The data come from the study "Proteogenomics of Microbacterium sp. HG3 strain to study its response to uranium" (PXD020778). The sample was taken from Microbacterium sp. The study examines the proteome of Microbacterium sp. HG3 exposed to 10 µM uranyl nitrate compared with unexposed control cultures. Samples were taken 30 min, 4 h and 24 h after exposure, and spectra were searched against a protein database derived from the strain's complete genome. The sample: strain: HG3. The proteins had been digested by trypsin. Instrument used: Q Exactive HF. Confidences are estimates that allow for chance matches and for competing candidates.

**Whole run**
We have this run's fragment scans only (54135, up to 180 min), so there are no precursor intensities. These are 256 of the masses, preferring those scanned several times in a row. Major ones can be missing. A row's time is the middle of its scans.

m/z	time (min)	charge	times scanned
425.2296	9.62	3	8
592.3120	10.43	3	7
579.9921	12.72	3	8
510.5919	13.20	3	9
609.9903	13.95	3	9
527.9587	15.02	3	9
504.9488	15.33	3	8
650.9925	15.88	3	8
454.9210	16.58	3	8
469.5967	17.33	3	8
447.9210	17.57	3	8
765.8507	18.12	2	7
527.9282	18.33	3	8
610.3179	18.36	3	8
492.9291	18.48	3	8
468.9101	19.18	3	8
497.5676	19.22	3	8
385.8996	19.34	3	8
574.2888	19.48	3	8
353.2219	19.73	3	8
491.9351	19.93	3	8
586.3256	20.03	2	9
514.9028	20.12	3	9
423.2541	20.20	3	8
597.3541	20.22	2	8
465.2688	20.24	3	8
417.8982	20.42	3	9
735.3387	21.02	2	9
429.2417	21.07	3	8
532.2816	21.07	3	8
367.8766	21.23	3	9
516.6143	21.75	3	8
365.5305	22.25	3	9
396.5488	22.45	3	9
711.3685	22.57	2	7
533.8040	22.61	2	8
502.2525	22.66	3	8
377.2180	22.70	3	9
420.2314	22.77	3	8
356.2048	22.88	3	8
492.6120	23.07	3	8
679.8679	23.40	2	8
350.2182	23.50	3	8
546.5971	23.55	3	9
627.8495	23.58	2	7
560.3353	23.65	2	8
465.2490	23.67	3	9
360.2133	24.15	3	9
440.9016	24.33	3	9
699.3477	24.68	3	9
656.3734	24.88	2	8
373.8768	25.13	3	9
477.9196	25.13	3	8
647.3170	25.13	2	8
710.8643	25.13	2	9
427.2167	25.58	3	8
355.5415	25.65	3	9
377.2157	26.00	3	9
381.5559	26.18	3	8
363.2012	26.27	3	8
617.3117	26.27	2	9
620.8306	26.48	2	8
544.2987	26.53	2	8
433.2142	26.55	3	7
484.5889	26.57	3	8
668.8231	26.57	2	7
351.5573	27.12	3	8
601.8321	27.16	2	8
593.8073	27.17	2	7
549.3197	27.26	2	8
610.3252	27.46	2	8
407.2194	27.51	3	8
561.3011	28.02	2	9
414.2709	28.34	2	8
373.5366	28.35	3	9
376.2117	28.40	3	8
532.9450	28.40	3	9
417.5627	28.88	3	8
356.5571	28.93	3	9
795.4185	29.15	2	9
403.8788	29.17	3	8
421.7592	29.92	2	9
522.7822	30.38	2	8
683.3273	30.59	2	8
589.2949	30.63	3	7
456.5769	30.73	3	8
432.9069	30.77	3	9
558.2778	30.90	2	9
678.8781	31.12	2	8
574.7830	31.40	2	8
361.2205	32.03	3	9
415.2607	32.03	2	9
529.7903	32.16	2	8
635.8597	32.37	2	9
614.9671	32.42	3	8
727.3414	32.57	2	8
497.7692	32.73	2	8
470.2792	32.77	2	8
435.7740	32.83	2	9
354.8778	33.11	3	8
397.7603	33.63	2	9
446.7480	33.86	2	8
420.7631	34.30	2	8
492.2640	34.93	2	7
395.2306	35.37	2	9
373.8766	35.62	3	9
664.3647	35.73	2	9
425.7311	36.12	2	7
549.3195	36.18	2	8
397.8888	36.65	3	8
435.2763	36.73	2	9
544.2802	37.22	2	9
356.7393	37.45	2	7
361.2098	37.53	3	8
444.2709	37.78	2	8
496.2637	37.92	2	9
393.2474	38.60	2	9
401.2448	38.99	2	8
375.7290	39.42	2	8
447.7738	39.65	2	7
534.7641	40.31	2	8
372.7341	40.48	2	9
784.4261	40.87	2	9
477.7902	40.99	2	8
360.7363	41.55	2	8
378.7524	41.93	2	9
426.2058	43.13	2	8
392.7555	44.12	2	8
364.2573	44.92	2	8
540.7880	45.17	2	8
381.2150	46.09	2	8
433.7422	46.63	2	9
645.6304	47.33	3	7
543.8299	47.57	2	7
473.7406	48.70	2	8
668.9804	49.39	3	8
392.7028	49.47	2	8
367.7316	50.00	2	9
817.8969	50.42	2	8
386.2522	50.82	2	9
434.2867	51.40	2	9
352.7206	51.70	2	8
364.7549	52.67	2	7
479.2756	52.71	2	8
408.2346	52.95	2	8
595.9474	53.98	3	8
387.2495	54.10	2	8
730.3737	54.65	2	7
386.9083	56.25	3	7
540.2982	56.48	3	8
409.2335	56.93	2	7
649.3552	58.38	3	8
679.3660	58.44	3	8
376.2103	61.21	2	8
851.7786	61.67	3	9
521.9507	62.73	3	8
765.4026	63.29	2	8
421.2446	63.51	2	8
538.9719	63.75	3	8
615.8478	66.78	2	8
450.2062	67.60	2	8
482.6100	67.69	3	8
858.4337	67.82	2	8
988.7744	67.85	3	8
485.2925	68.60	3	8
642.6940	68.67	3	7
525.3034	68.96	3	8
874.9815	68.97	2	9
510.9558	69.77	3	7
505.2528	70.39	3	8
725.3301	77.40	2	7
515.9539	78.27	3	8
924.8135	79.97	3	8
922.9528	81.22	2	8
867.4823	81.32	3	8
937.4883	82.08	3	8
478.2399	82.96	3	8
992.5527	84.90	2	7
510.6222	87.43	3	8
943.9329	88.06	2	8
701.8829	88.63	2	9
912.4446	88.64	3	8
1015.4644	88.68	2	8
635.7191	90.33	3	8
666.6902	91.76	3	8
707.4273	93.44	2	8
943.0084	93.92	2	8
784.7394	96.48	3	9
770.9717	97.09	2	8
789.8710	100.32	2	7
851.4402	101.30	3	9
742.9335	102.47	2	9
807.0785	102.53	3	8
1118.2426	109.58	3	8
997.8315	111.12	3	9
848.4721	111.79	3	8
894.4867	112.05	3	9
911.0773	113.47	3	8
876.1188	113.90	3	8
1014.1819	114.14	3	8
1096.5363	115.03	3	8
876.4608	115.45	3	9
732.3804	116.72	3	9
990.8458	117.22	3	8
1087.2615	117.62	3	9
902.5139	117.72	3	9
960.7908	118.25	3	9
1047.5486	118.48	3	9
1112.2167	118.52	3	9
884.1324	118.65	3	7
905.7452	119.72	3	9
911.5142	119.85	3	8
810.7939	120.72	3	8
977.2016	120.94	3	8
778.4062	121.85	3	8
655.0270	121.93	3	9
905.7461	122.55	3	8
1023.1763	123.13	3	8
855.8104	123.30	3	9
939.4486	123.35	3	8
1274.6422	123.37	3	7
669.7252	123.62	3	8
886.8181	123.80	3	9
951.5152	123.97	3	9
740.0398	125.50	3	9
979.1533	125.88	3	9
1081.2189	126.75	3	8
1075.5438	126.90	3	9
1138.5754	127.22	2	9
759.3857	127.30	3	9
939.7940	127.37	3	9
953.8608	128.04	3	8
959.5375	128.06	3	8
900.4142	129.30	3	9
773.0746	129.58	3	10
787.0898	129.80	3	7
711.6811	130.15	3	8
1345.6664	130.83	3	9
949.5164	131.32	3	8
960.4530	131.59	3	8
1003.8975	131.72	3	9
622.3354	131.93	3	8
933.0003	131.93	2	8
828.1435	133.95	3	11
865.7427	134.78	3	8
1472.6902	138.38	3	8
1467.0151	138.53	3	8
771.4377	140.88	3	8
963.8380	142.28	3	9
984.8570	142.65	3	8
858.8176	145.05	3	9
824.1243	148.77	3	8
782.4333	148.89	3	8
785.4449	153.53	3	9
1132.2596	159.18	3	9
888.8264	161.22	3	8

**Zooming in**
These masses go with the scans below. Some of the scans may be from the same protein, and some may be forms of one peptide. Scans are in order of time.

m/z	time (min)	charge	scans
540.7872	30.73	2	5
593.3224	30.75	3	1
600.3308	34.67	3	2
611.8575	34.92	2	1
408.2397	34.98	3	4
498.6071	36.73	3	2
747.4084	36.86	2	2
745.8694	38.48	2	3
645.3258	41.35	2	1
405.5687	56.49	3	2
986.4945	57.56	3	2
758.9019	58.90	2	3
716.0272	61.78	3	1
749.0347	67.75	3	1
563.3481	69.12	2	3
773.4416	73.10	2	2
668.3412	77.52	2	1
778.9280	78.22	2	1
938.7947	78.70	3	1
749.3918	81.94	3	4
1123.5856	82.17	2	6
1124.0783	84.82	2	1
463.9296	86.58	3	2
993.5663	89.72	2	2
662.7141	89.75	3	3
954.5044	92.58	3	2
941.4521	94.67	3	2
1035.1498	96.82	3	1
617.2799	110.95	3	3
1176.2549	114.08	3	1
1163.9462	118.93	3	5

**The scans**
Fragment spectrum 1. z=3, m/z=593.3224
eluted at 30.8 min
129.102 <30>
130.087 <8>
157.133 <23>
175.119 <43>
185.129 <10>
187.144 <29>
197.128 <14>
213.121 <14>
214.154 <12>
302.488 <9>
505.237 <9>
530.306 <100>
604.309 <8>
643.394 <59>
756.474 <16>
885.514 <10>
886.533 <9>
Peaks accounted for: {"175.119": "y1 +R", "530.306": "y5", "643.394": "y6 +L", "756.474": "y7 +L", "885.514": "y8 +E", "214.154": "a2"}
Rank 1: QLEHEKQELLGAVQR - 90%

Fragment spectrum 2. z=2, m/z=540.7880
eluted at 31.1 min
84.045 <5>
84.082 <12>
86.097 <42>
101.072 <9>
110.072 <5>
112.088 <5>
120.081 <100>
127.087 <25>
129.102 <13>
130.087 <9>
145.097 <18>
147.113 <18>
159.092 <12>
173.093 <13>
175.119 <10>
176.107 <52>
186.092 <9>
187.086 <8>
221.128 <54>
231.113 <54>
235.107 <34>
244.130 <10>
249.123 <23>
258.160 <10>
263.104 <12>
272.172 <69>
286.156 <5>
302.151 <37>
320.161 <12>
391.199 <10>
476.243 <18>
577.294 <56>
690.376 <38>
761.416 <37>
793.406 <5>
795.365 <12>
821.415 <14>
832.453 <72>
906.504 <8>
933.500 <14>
Peaks accounted for: {"476.243": "y4", "577.294": "y5 +T", "690.376": "y6 +L", "761.416": "y7 +A", "832.453": "y8 +A", "249.123": "b2 +FT", "320.161": "b3 +A", "391.199": "b4 +A", "231.113": "b2-H2O", "302.151": "b3-H2O", "221.128": "a2", "145.097": "internal TA-CO", "173.093": "internal TA", "244.130": "internal TAA", "84.045": "immonium E-H2O", "86.097": "immonium L/I", "112.088": "immonium R-NH3", "120.081": "immonium F"}
Rank 1: FTAALTATRE - 99%

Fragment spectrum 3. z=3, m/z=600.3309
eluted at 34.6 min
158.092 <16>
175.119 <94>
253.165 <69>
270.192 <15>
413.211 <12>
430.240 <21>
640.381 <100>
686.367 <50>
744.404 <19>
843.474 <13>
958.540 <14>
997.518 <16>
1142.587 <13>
Peaks accounted for: {"175.119": "y1 +R", "430.240": "y4 +PAS", "640.381": "y6 +PI", "270.192": "b2 +LR", "686.367": "b6", "158.092": "y1-NH3", "413.211": "y4-NH3", "997.518": "y9-NH3", "253.165": "b2-NH3", "1142.587": "b10-NH3"}
Rank 1: LRGEMVVSMRPIPASR - 90%

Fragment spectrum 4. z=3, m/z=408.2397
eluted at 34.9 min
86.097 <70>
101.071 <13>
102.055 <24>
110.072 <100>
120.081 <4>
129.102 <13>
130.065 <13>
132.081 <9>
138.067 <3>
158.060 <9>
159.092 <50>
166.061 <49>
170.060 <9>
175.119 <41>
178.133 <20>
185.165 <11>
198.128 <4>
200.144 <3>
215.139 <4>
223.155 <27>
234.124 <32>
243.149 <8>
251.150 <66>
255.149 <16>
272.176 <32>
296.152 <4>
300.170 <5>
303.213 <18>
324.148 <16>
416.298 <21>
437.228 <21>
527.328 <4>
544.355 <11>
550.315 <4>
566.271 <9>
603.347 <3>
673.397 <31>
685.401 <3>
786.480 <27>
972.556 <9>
Peaks accounted for: {"175.119": "y1 +R", "303.213": "y2 +K", "416.298": "y3 +L", "544.355": "y4 +Q", "673.397": "y5 +E", "786.480": "y6 +L", "972.556": "y7 +W", "251.150": "b2 +LH", "437.228": "b3 +W", "550.315": "b4 +L", "527.328": "y4-NH3", "223.155": "a2", "272.176": "internal WL-CO", "296.152": "internal HW-CO", "300.170": "internal WL", "324.148": "internal HW", "566.271": "internal HWLE", "86.097": "immonium L/I", "101.071": "immonium Q", "102.055": "immonium E", "110.072": "immonium H", "159.092": "immonium W"}
Rank 1: LHWLEQLKR - 99%

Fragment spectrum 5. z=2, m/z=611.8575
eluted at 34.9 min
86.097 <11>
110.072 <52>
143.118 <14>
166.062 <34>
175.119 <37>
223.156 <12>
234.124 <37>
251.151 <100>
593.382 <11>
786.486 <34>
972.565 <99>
Same neutral mass as scan 4, at another charge and at about the same time. Shared peaks include scan 4's b2, y1, y6 and y7.
Peaks accounted for: {"175.119": "y1 +R", "786.486": "y6", "972.565": "y7 +W", "251.151": "b2 +LH", "223.156": "a2", "86.097": "immonium L/I", "110.072": "immonium H"}
Rank 1: LHWLEQLKR - 90%

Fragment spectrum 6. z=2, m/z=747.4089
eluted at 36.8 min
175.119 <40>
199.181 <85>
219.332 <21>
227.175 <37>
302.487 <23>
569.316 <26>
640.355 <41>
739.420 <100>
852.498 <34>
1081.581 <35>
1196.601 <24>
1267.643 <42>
Peaks accounted for: {"175.119": "y1 +R", "569.316": "y5", "640.355": "y6 +A", "739.420": "y7 +V", "852.498": "y8 +I", "1081.581": "y10 +ND", "1196.601": "y11 +D", "1267.643": "y12 +A", "227.175": "b2 +LL", "199.181": "a2"}
Rank 1: LLADNDIVATHGVR - 99%

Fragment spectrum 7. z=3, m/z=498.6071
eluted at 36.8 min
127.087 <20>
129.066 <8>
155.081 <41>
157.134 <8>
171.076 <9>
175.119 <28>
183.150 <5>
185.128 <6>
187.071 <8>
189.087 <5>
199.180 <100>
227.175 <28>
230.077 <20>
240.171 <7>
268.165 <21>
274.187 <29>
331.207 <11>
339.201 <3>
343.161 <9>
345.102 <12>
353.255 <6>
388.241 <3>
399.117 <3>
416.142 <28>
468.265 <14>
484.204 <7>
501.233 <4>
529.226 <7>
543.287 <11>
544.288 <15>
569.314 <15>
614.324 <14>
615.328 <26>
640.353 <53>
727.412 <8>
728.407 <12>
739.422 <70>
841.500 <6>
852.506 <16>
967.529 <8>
The same neutral mass as scan 6, in a different charge state and at about the same time. Recurring here: scan 6's b2, y1, y5, y6, y7 and y8.
Peaks accounted for: {"175.119": "y1 +R", "274.187": "y2 +V", "331.207": "y3 +G", "468.265": "y4 +H", "569.314": "y5 +T", "640.353": "y6 +A", "739.422": "y7 +V", "852.506": "y8 +I", "967.529": "y9 +D", "227.175": "b2 +LL", "199.180": "a2", "157.134": "internal LA-CO", "185.128": "internal LA", "187.071": "internal AD", "230.077": "internal DN", "343.161": "internal NDI", "345.102": "internal DND", "416.142": "internal ADND"}
Rank 1: LLADNDIVATHGVR - 99%

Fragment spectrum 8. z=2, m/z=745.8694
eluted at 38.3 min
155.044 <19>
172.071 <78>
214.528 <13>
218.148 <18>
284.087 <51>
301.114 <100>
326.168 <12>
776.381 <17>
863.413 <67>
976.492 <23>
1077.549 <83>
Peaks accounted for: {"218.148": "y2 +AK", "776.381": "y8", "863.413": "y9 +S", "976.492": "y10 +L", "1077.549": "y11 +T", "172.071": "b2 +GN", "301.114": "b3 +E", "155.044": "b2-NH3", "284.087": "b3-NH3"}
Rank 1: GNEITLSGDTDAVAK - 99%

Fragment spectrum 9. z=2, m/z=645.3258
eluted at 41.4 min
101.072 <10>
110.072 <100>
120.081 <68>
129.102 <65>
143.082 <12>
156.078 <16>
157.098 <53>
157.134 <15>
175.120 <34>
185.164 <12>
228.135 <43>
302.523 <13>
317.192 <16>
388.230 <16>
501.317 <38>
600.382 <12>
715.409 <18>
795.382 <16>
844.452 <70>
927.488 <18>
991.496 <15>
Peaks accounted for: {"175.120": "y1 +R", "317.192": "y3 +AA", "388.230": "y4 +A", "501.317": "y5 +L", "600.382": "y6 +V", "715.409": "y7 +D", "844.452": "y8 +E", "991.496": "y9 +M[Oxidation]", "157.098": "b2 +GV", "228.135": "b3 +A", "927.488": "y9-CH4SO", "129.102": "a2", "143.082": "internal AA"}
Rank 1: GVAAM[Oxidation]EDVLAAAR - 90%

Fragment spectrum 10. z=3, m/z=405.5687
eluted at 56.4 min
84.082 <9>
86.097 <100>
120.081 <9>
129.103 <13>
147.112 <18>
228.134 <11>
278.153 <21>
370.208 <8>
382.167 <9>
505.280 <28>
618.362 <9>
Peaks accounted for: {"147.112": "y1 +K", "278.153": "y2 +M", "505.280": "y5 +GAV", "618.362": "y6 +I", "228.134": "b2 +VQ", "370.208": "b4 +AA", "129.103": "y1-H2O", "84.082": "immonium K-NH3", "86.097": "immonium L/I"}
Rank 1: VQAAGAVIGAVMK - 99%

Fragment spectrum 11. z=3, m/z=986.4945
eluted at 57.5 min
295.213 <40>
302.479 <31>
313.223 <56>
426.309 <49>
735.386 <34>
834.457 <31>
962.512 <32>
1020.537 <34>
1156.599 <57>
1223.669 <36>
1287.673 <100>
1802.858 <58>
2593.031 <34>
Peaks accounted for: {"735.386": "y6", "834.457": "y7 +V", "962.512": "y8 +Q", "1287.673": "y11 +PEV", "313.223": "b3 +KAI", "426.309": "b4 +I", "1156.599": "b10", "295.213": "b3-H2O"}
Rank 1: KAIIEEYATHPGDTGSPEVQVAM[Oxidation]LTQR - 90%

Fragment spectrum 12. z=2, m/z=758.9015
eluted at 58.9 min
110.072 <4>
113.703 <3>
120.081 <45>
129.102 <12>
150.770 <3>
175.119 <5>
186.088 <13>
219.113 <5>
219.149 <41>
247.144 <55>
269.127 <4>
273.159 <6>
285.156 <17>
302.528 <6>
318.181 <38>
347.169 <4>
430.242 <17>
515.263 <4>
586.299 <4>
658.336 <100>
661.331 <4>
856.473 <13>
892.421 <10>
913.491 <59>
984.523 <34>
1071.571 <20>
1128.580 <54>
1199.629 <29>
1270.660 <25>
Peaks accounted for: {"175.119": "y1 +R", "430.242": "y4 +PTG", "658.336": "y6 +PM", "856.473": "y8 +VV", "913.491": "y9 +G", "984.523": "y10 +A", "1071.571": "y11 +S", "1128.580": "y12 +G", "1199.629": "y13 +A", "1270.660": "y14 +A", "247.144": "b2 +VF", "318.181": "b3 +A", "661.331": "b8", "515.263": "b6-H2O", "586.299": "b7-H2O", "219.149": "a2", "219.113": "internal FA", "120.081": "immonium F"}
Rank 1: VFAAGSAGVVPMPTGR - 99%

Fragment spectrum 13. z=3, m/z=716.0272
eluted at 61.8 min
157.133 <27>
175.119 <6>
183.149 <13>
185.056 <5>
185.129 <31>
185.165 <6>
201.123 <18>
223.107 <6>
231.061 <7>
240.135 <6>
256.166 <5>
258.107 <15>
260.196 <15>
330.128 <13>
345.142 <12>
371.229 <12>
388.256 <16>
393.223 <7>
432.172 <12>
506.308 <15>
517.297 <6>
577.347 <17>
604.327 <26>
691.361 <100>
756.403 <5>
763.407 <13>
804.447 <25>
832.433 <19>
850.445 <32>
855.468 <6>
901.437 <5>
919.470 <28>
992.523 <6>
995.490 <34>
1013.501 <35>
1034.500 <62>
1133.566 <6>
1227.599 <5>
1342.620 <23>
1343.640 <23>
Peaks accounted for: {"260.196": "y2 +LK", "388.256": "y3 +Q", "517.297": "y4 +E", "604.327": "y5 +S", "691.361": "y6 +S", "804.447": "y7 +I", "919.470": "y8 +D", "1034.500": "y9 +D", "1133.566": "y10 +V", "185.129": "b2 +IA", "256.166": "b3 +A", "506.308": "b5 +LH", "577.347": "b6 +A", "763.407": "b8 +GE", "850.445": "b9 +S", "1013.501": "b10 +Y", "1227.599": "b12 +VD", "1342.620": "b13 +D", "371.229": "y3-NH3", "832.433": "b9-H2O", "995.490": "b10-H2O", "157.133": "a2", "201.123": "internal IS", "231.061": "internal DD", "258.107": "internal EQ", "330.128": "internal VDD", "345.142": "internal SEQ", "393.223": "internal AALH", "432.172": "internal SSEQ"}
Rank 1: IAALHAGESYVDDISSEQLK - 99%

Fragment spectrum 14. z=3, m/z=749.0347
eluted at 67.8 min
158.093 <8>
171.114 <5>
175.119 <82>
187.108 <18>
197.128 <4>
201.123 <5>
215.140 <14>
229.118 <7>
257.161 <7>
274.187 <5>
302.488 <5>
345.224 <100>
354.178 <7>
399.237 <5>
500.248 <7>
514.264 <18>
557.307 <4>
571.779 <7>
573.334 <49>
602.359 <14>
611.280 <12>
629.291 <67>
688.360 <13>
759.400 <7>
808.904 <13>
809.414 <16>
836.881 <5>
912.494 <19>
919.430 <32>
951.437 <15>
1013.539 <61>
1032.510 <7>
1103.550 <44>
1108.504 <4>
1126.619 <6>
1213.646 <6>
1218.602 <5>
Peaks accounted for: {"175.119": "y1 +R", "274.187": "y2 +V", "345.224": "y3 +A", "573.334": "y5 +LD", "688.360": "y6 +D", "759.400": "y7 +A", "919.430": "y8 +C[Carbamidomethyl]", "1032.510": "y9 +L", "1103.550": "y10 +A", "808.904": "y14 2+", "399.237": "b3 +ELR", "514.264": "b4 +D", "629.291": "b5 +D", "571.779": "b9 2+", "836.881": "b14 2+", "158.093": "y1-NH3", "257.161": "y2-NH3", "611.280": "b5-H2O", "215.140": "a2", "201.123": "internal ID-CO", "229.118": "internal ID", "500.248": "internal LRDD"}
Rank 1: ELRDDERIDALC[Carbamidomethyl]ADLDAVR - 99%
Further peaks fit a co-eluting peptide: IGNSITYFGTAVVR (2+, m/z 749.41): b2 171.114, y6 602.359, y8 912.494, y9 1013.539, y10 1126.619

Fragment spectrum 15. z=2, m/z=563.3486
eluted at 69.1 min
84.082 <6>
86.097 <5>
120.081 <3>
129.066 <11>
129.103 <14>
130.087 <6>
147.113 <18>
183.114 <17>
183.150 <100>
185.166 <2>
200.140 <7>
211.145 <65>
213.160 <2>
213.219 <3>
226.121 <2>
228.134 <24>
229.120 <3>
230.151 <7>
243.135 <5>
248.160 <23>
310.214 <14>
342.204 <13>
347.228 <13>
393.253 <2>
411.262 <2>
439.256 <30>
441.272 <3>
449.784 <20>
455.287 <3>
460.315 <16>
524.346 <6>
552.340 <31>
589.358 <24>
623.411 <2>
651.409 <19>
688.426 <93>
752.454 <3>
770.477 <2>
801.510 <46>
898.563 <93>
Peaks accounted for: {"147.113": "y1 +K", "248.160": "y2 +T", "347.228": "y3 +V", "460.315": "y4 +I", "589.358": "y5 +E", "688.426": "y6 +V", "801.510": "y7 +L", "898.563": "y8 +P", "449.784": "y8 2+", "129.066": "b2 +AG", "228.134": "b3 +V", "129.103": "y1-H2O", "130.087": "y1-NH3", "230.151": "y2-H2O", "441.272": "y8-NH3 2+", "200.140": "a3", "183.150": "internal PL-CO", "185.166": "internal LV-CO", "211.145": "internal PL", "213.160": "internal LV", "229.120": "internal VE", "243.135": "internal EI", "310.214": "internal VPL", "342.204": "internal LVE", "439.256": "internal PLVE", "455.287": "internal LVEI", "552.340": "internal PLVEI", "651.409": "internal PLVEIV", "84.082": "immonium K-NH3", "86.097": "immonium L/I"}
Rank 1: AGVPLVEIVTK - 99%

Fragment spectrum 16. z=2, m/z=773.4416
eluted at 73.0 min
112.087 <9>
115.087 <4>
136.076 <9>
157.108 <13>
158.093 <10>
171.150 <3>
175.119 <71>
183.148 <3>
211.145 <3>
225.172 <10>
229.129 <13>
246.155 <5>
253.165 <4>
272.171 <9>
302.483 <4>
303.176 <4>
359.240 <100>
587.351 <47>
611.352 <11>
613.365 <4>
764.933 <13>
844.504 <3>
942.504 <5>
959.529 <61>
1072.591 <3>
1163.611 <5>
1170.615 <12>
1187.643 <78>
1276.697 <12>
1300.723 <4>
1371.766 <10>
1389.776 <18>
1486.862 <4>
Peaks accounted for: {"175.119": "y1 +R", "246.155": "y2 +A", "359.240": "y3 +I", "587.351": "y5 +ID", "1163.611": "y10", "1276.697": "y11 +L", "1389.776": "y12 +L", "844.504": "b7", "959.529": "b8 +D", "1187.643": "b10 +ID", "1300.723": "b11 +I", "1371.766": "b12 +A", "157.108": "y1-H2O", "158.093": "y1-NH3", "229.129": "y2-NH3", "253.165": "b2-NH3", "942.504": "b8-NH3", "1170.615": "b10-NH3", "764.933": "precursor-NH3 2+", "112.087": "immonium R-NH3", "136.076": "immonium Y"}
Rank 1: RLLGYLQDIDIAR - 99%

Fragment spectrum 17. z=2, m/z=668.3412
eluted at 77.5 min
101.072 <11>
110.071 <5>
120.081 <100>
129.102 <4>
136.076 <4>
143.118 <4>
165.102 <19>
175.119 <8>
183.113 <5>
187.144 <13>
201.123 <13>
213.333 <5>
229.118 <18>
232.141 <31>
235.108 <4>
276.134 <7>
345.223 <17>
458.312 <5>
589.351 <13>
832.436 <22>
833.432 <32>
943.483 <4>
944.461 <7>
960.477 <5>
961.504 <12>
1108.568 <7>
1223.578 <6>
Peaks accounted for: {"175.119": "y1 +R", "232.141": "y2 +G", "345.223": "y3 +L", "458.312": "y4 +L", "589.351": "y5 +M", "832.436": "y7 +NE", "229.118": "b2 +LD", "201.123": "a2", "276.134": "internal FQ", "101.072": "immonium Q", "120.081": "immonium F"}
Rank 1: LDFQNEMLLGR - 99%

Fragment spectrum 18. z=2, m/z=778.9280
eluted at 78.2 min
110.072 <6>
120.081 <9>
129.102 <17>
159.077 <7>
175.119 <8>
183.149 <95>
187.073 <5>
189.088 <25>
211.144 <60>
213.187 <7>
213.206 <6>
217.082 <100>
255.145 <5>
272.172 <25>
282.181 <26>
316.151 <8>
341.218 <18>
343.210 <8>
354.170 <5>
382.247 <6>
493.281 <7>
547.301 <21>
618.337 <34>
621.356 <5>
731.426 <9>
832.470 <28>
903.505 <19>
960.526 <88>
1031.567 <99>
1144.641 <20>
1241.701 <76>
Peaks accounted for: {"175.119": "y1 +R", "272.172": "y2 +P", "343.210": "y3 +A", "547.301": "y5 +GF", "618.337": "y6 +A", "731.426": "y7 +I", "832.470": "y8 +T", "903.505": "y9 +A", "960.526": "y10 +G", "1031.567": "y11 +A", "1144.641": "y12 +L", "1241.701": "y13 +P", "621.356": "y13 2+", "217.082": "b2 +SE", "316.151": "b3 +V", "255.145": "y2-NH3", "189.088": "a2", "183.149": "internal PL-CO", "211.144": "internal PL", "282.181": "internal PLA", "120.081": "immonium F"}
Rank 1: SEVPLAGATIAGFAPR - 99%

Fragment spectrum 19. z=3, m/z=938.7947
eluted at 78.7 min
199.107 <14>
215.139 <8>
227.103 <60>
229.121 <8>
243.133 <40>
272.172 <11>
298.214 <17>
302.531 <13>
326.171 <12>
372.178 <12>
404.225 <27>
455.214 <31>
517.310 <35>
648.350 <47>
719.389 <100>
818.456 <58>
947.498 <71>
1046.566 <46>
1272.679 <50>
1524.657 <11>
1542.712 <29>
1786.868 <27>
Peaks accounted for: {"404.225": "y3 +TQR", "517.310": "y4 +L", "648.350": "y5 +M", "719.389": "y6 +A", "818.456": "y7 +V", "947.498": "y8 +Q[Deamidated]", "1046.566": "y9 +V", "1786.868": "y17", "298.214": "b3 +AII", "1542.712": "b15", "199.107": "internal PE-CO", "215.139": "internal LT", "227.103": "internal PE", "229.121": "internal EV", "243.133": "internal IE", "326.171": "internal PEV", "372.178": "internal IEE", "455.214": "internal PEVQ[Deamidated]"}
Rank 1: AIIEEYATHPGDTGSPEVQ[Deamidated]VAMLTQR - 90%

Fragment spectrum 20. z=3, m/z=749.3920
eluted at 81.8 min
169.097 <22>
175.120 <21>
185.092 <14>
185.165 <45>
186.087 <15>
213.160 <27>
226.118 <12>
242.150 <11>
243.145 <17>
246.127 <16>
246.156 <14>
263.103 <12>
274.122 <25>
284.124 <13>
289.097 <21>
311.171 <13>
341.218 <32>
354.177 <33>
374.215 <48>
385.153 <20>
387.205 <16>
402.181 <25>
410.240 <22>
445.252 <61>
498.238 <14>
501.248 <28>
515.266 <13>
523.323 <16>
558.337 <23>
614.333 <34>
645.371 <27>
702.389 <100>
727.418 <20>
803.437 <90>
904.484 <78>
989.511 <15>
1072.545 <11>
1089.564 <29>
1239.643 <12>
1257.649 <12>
Peaks accounted for: {"175.120": "y1 +R", "246.156": "y2 +A", "374.215": "y4 +GA", "445.252": "y5 +A", "558.337": "y6 +L", "645.371": "y7 +S", "702.389": "y8 +G", "803.437": "y9 +T", "904.484": "y10 +T", "1089.564": "y12 +GQ", "1257.649": "y14 +PA", "213.160": "b2 +VI", "341.218": "b3 +Q", "501.248": "b4 +C[Carbamidomethyl]", "614.333": "b5 +I", "727.418": "b6 +I", "989.511": "b8 +FD", "1072.545": "y12-NH3", "1239.643": "y14-H2O", "185.165": "a2", "169.097": "internal PA", "186.087": "internal GQ", "226.118": "internal PAG", "242.150": "internal IQ", "246.127": "internal C[Carbamidomethyl]I-CO", "263.103": "internal FD", "274.122": "internal C[Carbamidomethyl]I", "284.124": "internal DPA", "289.097": "internal QC[Carbamidomethyl]", "354.177": "internal PAGQ", "387.205": "internal C[Carbamidomethyl]II", "402.181": "internal IQC[Carbamidomethyl]", "515.266": "internal IQC[Carbamidomethyl]I"}
Rank 1: VIQC[Carbamidomethyl]IIFDPAGQTTGSLAGAAR - 99%

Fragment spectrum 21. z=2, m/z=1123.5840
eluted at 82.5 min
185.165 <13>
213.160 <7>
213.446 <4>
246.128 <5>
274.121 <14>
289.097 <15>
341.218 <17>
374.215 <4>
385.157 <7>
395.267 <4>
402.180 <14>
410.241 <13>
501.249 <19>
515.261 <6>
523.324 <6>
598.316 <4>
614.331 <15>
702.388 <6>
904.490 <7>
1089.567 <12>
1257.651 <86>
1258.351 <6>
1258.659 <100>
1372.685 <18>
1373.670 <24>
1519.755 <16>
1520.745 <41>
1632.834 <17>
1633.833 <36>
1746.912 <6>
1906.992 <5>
The same neutral mass as scan 20, in a different charge state. Shared peaks include that scan's b3, b4, b5, y4, y8, y10, y12 and y14.
Peaks accounted for: {"374.215": "y4", "702.388": "y8", "904.490": "y10 +TT", "1089.567": "y12 +GQ", "1257.651": "y14 +PA", "1372.685": "y15 +D", "1519.755": "y16 +F", "1632.834": "y17 +I", "213.160": "b2 +VI", "341.218": "b3 +Q", "501.249": "b4 +C[Carbamidomethyl]", "614.331": "b5 +I", "185.165": "a2", "246.128": "internal C[Carbamidomethyl]I-CO", "274.121": "internal C[Carbamidomethyl]I", "289.097": "internal QC[Carbamidomethyl]", "402.180": "internal IQC[Carbamidomethyl]", "515.261": "internal IQC[Carbamidomethyl]I", "1258.659": "y14 13C"}
Rank 1: VIQC[Carbamidomethyl]IIFDPAGQTTGSLAGAAR - 99%

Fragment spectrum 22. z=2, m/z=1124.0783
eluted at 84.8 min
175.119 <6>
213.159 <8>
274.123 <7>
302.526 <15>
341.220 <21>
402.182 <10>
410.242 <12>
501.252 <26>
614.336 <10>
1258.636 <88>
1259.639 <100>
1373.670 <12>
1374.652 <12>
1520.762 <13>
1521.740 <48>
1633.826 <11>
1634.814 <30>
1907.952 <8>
Compared with scan 20, this peptide measures about 0.99 Da heavier. Recurring here: scan 20's b2, b3, b4, b5 and y1. Shifted by that mass: scan 20's y14 to 1258.636.
Peaks accounted for: {"175.119": "y1 +R", "1258.636": "y14", "1373.670": "y15 +D", "1633.826": "y17 +IF", "213.159": "b2 +VI", "341.220": "b3 +Q", "501.252": "b4 +C[Carbamidomethyl]", "614.336": "b5 +I", "274.123": "internal C[Carbamidomethyl]I", "402.182": "internal IQC[Carbamidomethyl]", "1259.639": "y14 13C"}
Rank 1: VIQC[Carbamidomethyl]IIFDPAGQ[Deamidated]TTGSLAGAAR - 70%

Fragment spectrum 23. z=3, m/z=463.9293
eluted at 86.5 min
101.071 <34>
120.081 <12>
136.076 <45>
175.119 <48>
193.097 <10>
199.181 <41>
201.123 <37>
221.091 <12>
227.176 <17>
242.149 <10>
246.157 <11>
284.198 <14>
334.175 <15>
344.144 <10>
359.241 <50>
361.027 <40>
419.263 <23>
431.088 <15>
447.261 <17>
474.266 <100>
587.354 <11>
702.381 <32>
Relative to scan 16, this peptide measures about 156.10 Da lighter. Recurring here: that scan's y1, y2, y3 and y5.
Peaks accounted for: {"175.119": "y1 +R", "246.157": "y2 +A", "359.241": "y3 +I", "474.266": "y4 +D", "587.354": "y5 +I", "702.381": "y6 +D", "227.176": "b2 +LL", "284.198": "b3 +G", "447.261": "b4 +Y", "199.181": "a2", "419.263": "a4", "193.097": "internal GY-CO", "221.091": "internal GY", "242.149": "internal LQ", "334.175": "internal LGY", "344.144": "internal DID", "101.071": "immonium Q", "136.076": "immonium Y"}
Rank 1: LLGYLQDIDIAR - 99%

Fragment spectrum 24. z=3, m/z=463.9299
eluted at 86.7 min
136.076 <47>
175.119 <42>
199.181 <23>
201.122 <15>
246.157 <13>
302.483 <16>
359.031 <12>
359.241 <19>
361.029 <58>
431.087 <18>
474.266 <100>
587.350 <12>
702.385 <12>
The same precursor as scan 23 and at about the same time. The peaks in common include scan 23's y1, y2, y3, y4, y5 and y6.
Peaks accounted for: {"175.119": "y1 +R", "246.157": "y2 +A", "359.241": "y3 +I", "474.266": "y4 +D", "587.350": "y5 +I", "702.385": "y6 +D", "199.181": "a2", "136.076": "immonium Y"}
Rank 1: LLGYLQDIDIAR - 99%

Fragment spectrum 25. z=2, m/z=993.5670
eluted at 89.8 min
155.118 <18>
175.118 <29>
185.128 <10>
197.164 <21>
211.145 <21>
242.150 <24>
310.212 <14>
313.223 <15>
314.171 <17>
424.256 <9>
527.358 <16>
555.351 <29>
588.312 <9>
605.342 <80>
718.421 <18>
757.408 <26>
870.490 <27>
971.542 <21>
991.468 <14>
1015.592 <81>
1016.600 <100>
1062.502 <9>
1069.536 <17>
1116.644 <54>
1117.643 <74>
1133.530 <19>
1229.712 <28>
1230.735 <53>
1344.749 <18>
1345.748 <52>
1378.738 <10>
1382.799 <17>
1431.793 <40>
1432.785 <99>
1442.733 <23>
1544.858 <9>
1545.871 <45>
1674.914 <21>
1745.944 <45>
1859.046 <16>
Peaks accounted for: {"175.118": "y1 +R", "605.342": "y5", "718.421": "y6 +L", "1015.592": "y9 +PSL", "1116.644": "y10 +T", "1229.712": "y11 +I", "1344.749": "y12 +D", "1431.793": "y13 +S", "1544.858": "y14 +L", "313.223": "b3 +KLA", "555.351": "b5 +EL", "757.408": "b7 +SD", "870.490": "b8 +I", "971.542": "b9 +T", "588.312": "y5-NH3", "424.256": "b4-H2O", "314.171": "internal LAE", "1016.600": "y9 13C", "1117.643": "y10 13C"}
Rank 1: KLAELSDITPSLLPGYLR - 99%

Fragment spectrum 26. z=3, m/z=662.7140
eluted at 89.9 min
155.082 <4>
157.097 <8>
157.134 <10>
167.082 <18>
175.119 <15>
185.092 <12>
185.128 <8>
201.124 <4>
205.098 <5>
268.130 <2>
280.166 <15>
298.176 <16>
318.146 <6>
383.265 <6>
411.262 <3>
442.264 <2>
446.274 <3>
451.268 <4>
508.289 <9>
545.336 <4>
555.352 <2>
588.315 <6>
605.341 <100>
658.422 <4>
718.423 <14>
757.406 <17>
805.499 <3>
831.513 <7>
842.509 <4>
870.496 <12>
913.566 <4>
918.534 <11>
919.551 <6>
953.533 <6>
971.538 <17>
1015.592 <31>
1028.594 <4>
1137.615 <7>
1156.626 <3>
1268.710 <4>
The same neutral mass as scan 25, at another charge and at about the same time. Shared peaks include that scan's b5, b7, b8, b9, y1, y5, y6 and y9.
Peaks accounted for: {"175.119": "y1 +R", "451.268": "y3 +YL", "508.289": "y4 +G", "605.341": "y5 +P", "718.423": "y6 +L", "831.513": "y7 +L", "918.534": "y8 +S", "1015.592": "y9 +P", "442.264": "b4", "555.352": "b5 +L", "757.406": "b7 +SD", "870.496": "b8 +I", "971.538": "b9 +T", "1268.710": "b12 +PSL", "588.315": "y5-NH3", "953.533": "b9-H2O", "1137.615": "b11-H2O", "155.082": "internal PG", "157.097": "internal PS-CO", "157.134": "internal LA-CO", "167.082": "internal PS-H2O", "185.092": "internal PS", "185.128": "internal LA", "201.124": "internal LS", "280.166": "internal PSL-H2O", "298.176": "internal PSL", "318.146": "internal PGY", "411.262": "internal PSLL"}
Rank 1: KLAELSDITPSLLPGYLR - 99%

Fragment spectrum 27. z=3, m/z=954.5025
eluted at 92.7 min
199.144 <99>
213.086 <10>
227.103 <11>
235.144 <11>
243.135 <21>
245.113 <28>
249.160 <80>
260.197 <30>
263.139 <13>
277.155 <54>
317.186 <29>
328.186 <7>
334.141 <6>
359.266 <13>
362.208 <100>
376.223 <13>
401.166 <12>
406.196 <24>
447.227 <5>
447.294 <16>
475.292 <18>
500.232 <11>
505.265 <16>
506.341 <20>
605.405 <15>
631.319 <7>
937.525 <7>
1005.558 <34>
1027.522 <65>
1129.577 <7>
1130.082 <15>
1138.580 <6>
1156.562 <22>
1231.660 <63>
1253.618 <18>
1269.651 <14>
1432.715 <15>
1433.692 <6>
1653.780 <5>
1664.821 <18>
Peaks accounted for: {"260.197": "y2 +LK", "359.266": "y3 +V", "506.341": "y4 +F", "605.405": "y5 +V", "1005.558": "y9", "1231.660": "y11 +PE", "1129.577": "y20 2+", "199.144": "b2 +VV", "362.208": "b3 +Y", "475.292": "b4 +I", "447.294": "a4", "213.086": "internal PD", "227.103": "internal EP", "235.144": "internal VY-CO", "243.135": "internal IE", "249.160": "internal YI-CO", "263.139": "internal VY", "277.155": "internal YI", "376.223": "internal VYI", "401.166": "internal PSTD", "406.196": "internal YIE", "505.265": "internal VYIE", "631.319": "internal PDVYR", "1130.082": "y20 2+ 13C"}
Rank 1: VVYIEPDVYRPAIDPEPSTDVFVLK - 90%

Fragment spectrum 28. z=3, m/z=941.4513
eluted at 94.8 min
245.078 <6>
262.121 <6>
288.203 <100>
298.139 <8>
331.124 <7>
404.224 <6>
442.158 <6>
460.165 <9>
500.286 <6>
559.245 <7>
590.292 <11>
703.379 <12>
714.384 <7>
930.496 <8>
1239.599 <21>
Peaks accounted for: {"288.203": "y2 +LR", "500.286": "y4 +PD", "331.124": "b4", "460.165": "b5 +E", "559.245": "b6 +V", "442.158": "b5-H2O", "245.078": "internal DE", "262.121": "internal FN"}
Rank 1: SGADEVFLWDGTPGDSFNTGLRPDLR - 60%

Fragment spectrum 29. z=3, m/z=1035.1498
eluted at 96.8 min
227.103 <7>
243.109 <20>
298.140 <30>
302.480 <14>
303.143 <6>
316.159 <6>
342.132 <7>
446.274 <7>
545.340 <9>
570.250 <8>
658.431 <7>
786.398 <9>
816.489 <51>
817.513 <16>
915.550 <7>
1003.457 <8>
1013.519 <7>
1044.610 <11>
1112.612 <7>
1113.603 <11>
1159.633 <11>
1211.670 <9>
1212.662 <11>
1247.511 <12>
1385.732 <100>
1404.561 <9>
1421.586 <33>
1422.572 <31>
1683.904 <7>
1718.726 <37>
Peaks accounted for: {"446.274": "y4", "545.340": "y5 +V", "658.431": "y6 +I", "816.489": "y8 +SA", "915.550": "y9 +V", "1044.610": "y10 +E", "1159.633": "y11 +D", "1385.732": "y13 +PE", "1003.457": "b9", "1247.511": "b11 +DE", "1421.586": "b13 +SS", "1718.726": "b16 +PAE", "303.143": "b2-NH3", "1404.561": "b13-NH3", "227.103": "internal EP", "298.140": "internal PAE", "342.132": "internal PED"}
Rank 1: YRGPVEDADDESSPAEPEDEVSAIVSALR - 90%

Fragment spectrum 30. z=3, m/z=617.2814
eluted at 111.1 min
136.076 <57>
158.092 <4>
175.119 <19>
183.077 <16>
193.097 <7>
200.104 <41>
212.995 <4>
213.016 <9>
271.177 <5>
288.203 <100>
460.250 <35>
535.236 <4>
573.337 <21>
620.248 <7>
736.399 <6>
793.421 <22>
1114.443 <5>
Peaks accounted for: none
Rank 1: no confident match

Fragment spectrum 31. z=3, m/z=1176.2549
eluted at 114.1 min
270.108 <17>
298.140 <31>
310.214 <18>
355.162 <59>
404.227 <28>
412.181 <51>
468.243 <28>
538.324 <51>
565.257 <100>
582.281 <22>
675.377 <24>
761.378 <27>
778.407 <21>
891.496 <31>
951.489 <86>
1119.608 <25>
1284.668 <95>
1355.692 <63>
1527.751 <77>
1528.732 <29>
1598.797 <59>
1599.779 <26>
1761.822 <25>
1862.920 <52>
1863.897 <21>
Peaks accounted for: {"404.227": "y4", "675.377": "y7 +ATV", "951.489": "y9 +FE", "1284.668": "y12 +PHV", "1355.692": "y13 +A", "1527.751": "y15 +GD", "1598.797": "y16 +A", "1761.822": "y17 +Y", "1862.920": "y18 +T", "468.243": "b5", "582.281": "b6 +N", "778.407": "b8 +PV", "891.496": "b9 +L", "1119.608": "b11 +LD", "565.257": "b6-NH3", "761.378": "b8-NH3", "270.108": "internal DPG", "298.140": "internal PAE", "310.214": "internal PVL", "355.162": "internal GPAE", "412.181": "internal PAEN", "538.324": "internal PVLLD"}
Rank 1: IGPAENPVLLDPGDYLTYAGDAPHVFEATVAGTR - 90%

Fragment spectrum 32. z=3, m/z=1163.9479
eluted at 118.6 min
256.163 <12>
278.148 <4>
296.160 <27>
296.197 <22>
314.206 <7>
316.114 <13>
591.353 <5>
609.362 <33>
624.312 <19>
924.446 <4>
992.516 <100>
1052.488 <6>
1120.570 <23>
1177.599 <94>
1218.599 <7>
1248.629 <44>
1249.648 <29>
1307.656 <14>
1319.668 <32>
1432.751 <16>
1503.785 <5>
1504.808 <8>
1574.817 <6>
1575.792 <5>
Peaks accounted for: {"624.312": "y6", "992.516": "y10", "1120.570": "y11 +Q", "1177.599": "y12 +G", "1248.629": "y13 +A", "1319.668": "y14 +A", "1432.751": "y15 +L", "1503.785": "y16 +A", "1574.817": "y17 +A", "314.206": "b3 +VTL", "609.362": "b6 +PPT", "296.197": "b3-H2O", "591.353": "b6-H2O", "256.163": "internal AAL", "278.148": "internal PPT-H2O", "296.160": "internal PPT", "316.114": "internal EAD"}
Rank 1: VTLPPTPPATAGIEADEAALAALAAGQPATVSASGFR - 90%

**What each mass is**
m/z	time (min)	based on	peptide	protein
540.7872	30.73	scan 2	FTAALTATRE	-
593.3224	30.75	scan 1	QLEHEKQELLGAVQR	-
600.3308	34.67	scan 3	LRGEMVVSMRPIPASR	-
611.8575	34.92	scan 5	LHWLEQLKR	-
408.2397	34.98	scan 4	LHWLEQLKR	-
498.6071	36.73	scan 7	LLADNDIVATHGVR	-
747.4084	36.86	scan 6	LLADNDIVATHGVR	-
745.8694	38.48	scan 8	GNEITLSGDTDAVAK	-
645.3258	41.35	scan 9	GVAAM[Oxidation]EDVLAAAR	-
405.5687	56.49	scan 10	VQAAGAVIGAVMK	gatB
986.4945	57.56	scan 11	KAIIEEYATHPGDTGSPEVQVAM[Oxidation]LTQR	rpsO
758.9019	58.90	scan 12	VFAAGSAGVVPMPTGR	MerR family transcriptional regulator (A0AAD3X3X0)
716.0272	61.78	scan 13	IAALHAGESYVDDISSEQLK	-
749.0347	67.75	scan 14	ELRDDERIDALC[Carbamidomethyl]ADLDAVR	DUF917 domain-containing protein (A0ACD4B6C6)
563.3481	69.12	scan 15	AGVPLVEIVTK	gatB
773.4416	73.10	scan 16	RLLGYLQDIDIAR	rpsO
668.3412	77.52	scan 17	LDFQNEMLLGR	DUF917 domain-containing protein (A0ACD4B6C6)
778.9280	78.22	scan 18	SEVPLAGATIAGFAPR	-
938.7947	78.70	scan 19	AIIEEYATHPGDTGSPEVQ[Deamidated]VAMLTQR	rpsO
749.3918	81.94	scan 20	VIQC[Carbamidomethyl]IIFDPAGQTTGSLAGAAR	-
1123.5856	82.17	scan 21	VIQC[Carbamidomethyl]IIFDPAGQTTGSLAGAAR	-
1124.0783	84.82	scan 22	VIQC[Carbamidomethyl]IIFDPAGQ[Deamidated]TTGSLAGAAR (uncertain)	-
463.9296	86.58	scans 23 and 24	LLGYLQDIDIAR	rpsO
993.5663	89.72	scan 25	KLAELSDITPSLLPGYLR	-
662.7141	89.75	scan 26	KLAELSDITPSLLPGYLR	-
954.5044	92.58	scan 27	VVYIEPDVYRPAIDPEPSTDVFVLK	-
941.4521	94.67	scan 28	SGADEVFLWDGTPGDSFNTGLRPDLR (uncertain)	-
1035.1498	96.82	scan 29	YRGPVEDADDESSPAEPEDEVSAIVSALR	-
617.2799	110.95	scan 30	unassigned	-
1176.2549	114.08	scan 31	IGPAENPVLLDPGDYLTYAGDAPHVFEATVAGTR	-
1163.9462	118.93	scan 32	VTLPPTPPATAGIEADEAALAALAAGQPATVSASGFR	-

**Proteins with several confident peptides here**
- Scans 10 and 15: 2 peptides of Aspartyl/glutamyl-tRNA(Asn/Gln) amidotransferase subunit B (gatB, A0A4Y4B2E5, Microbacterium maritypicum). These scans cover residues 172-182 and 471-483 of its 504 residues.
- Scans 11, 16, 19, 23 and 24: 4 peptides of 30S ribosomal protein S15 (rpsO, A0ACD4B244, Microbacterium maritypicum). These scans cover residues 9-35 and 65-77 of its 89 residues.
- Scans 14 and 17: 2 peptides of DUF917 domain-containing protein (NMQ05_01570, A0ACD4B6C6, Microbacterium maritypicum). These scans cover residues 231-249 and 286-296 of its 382 residues.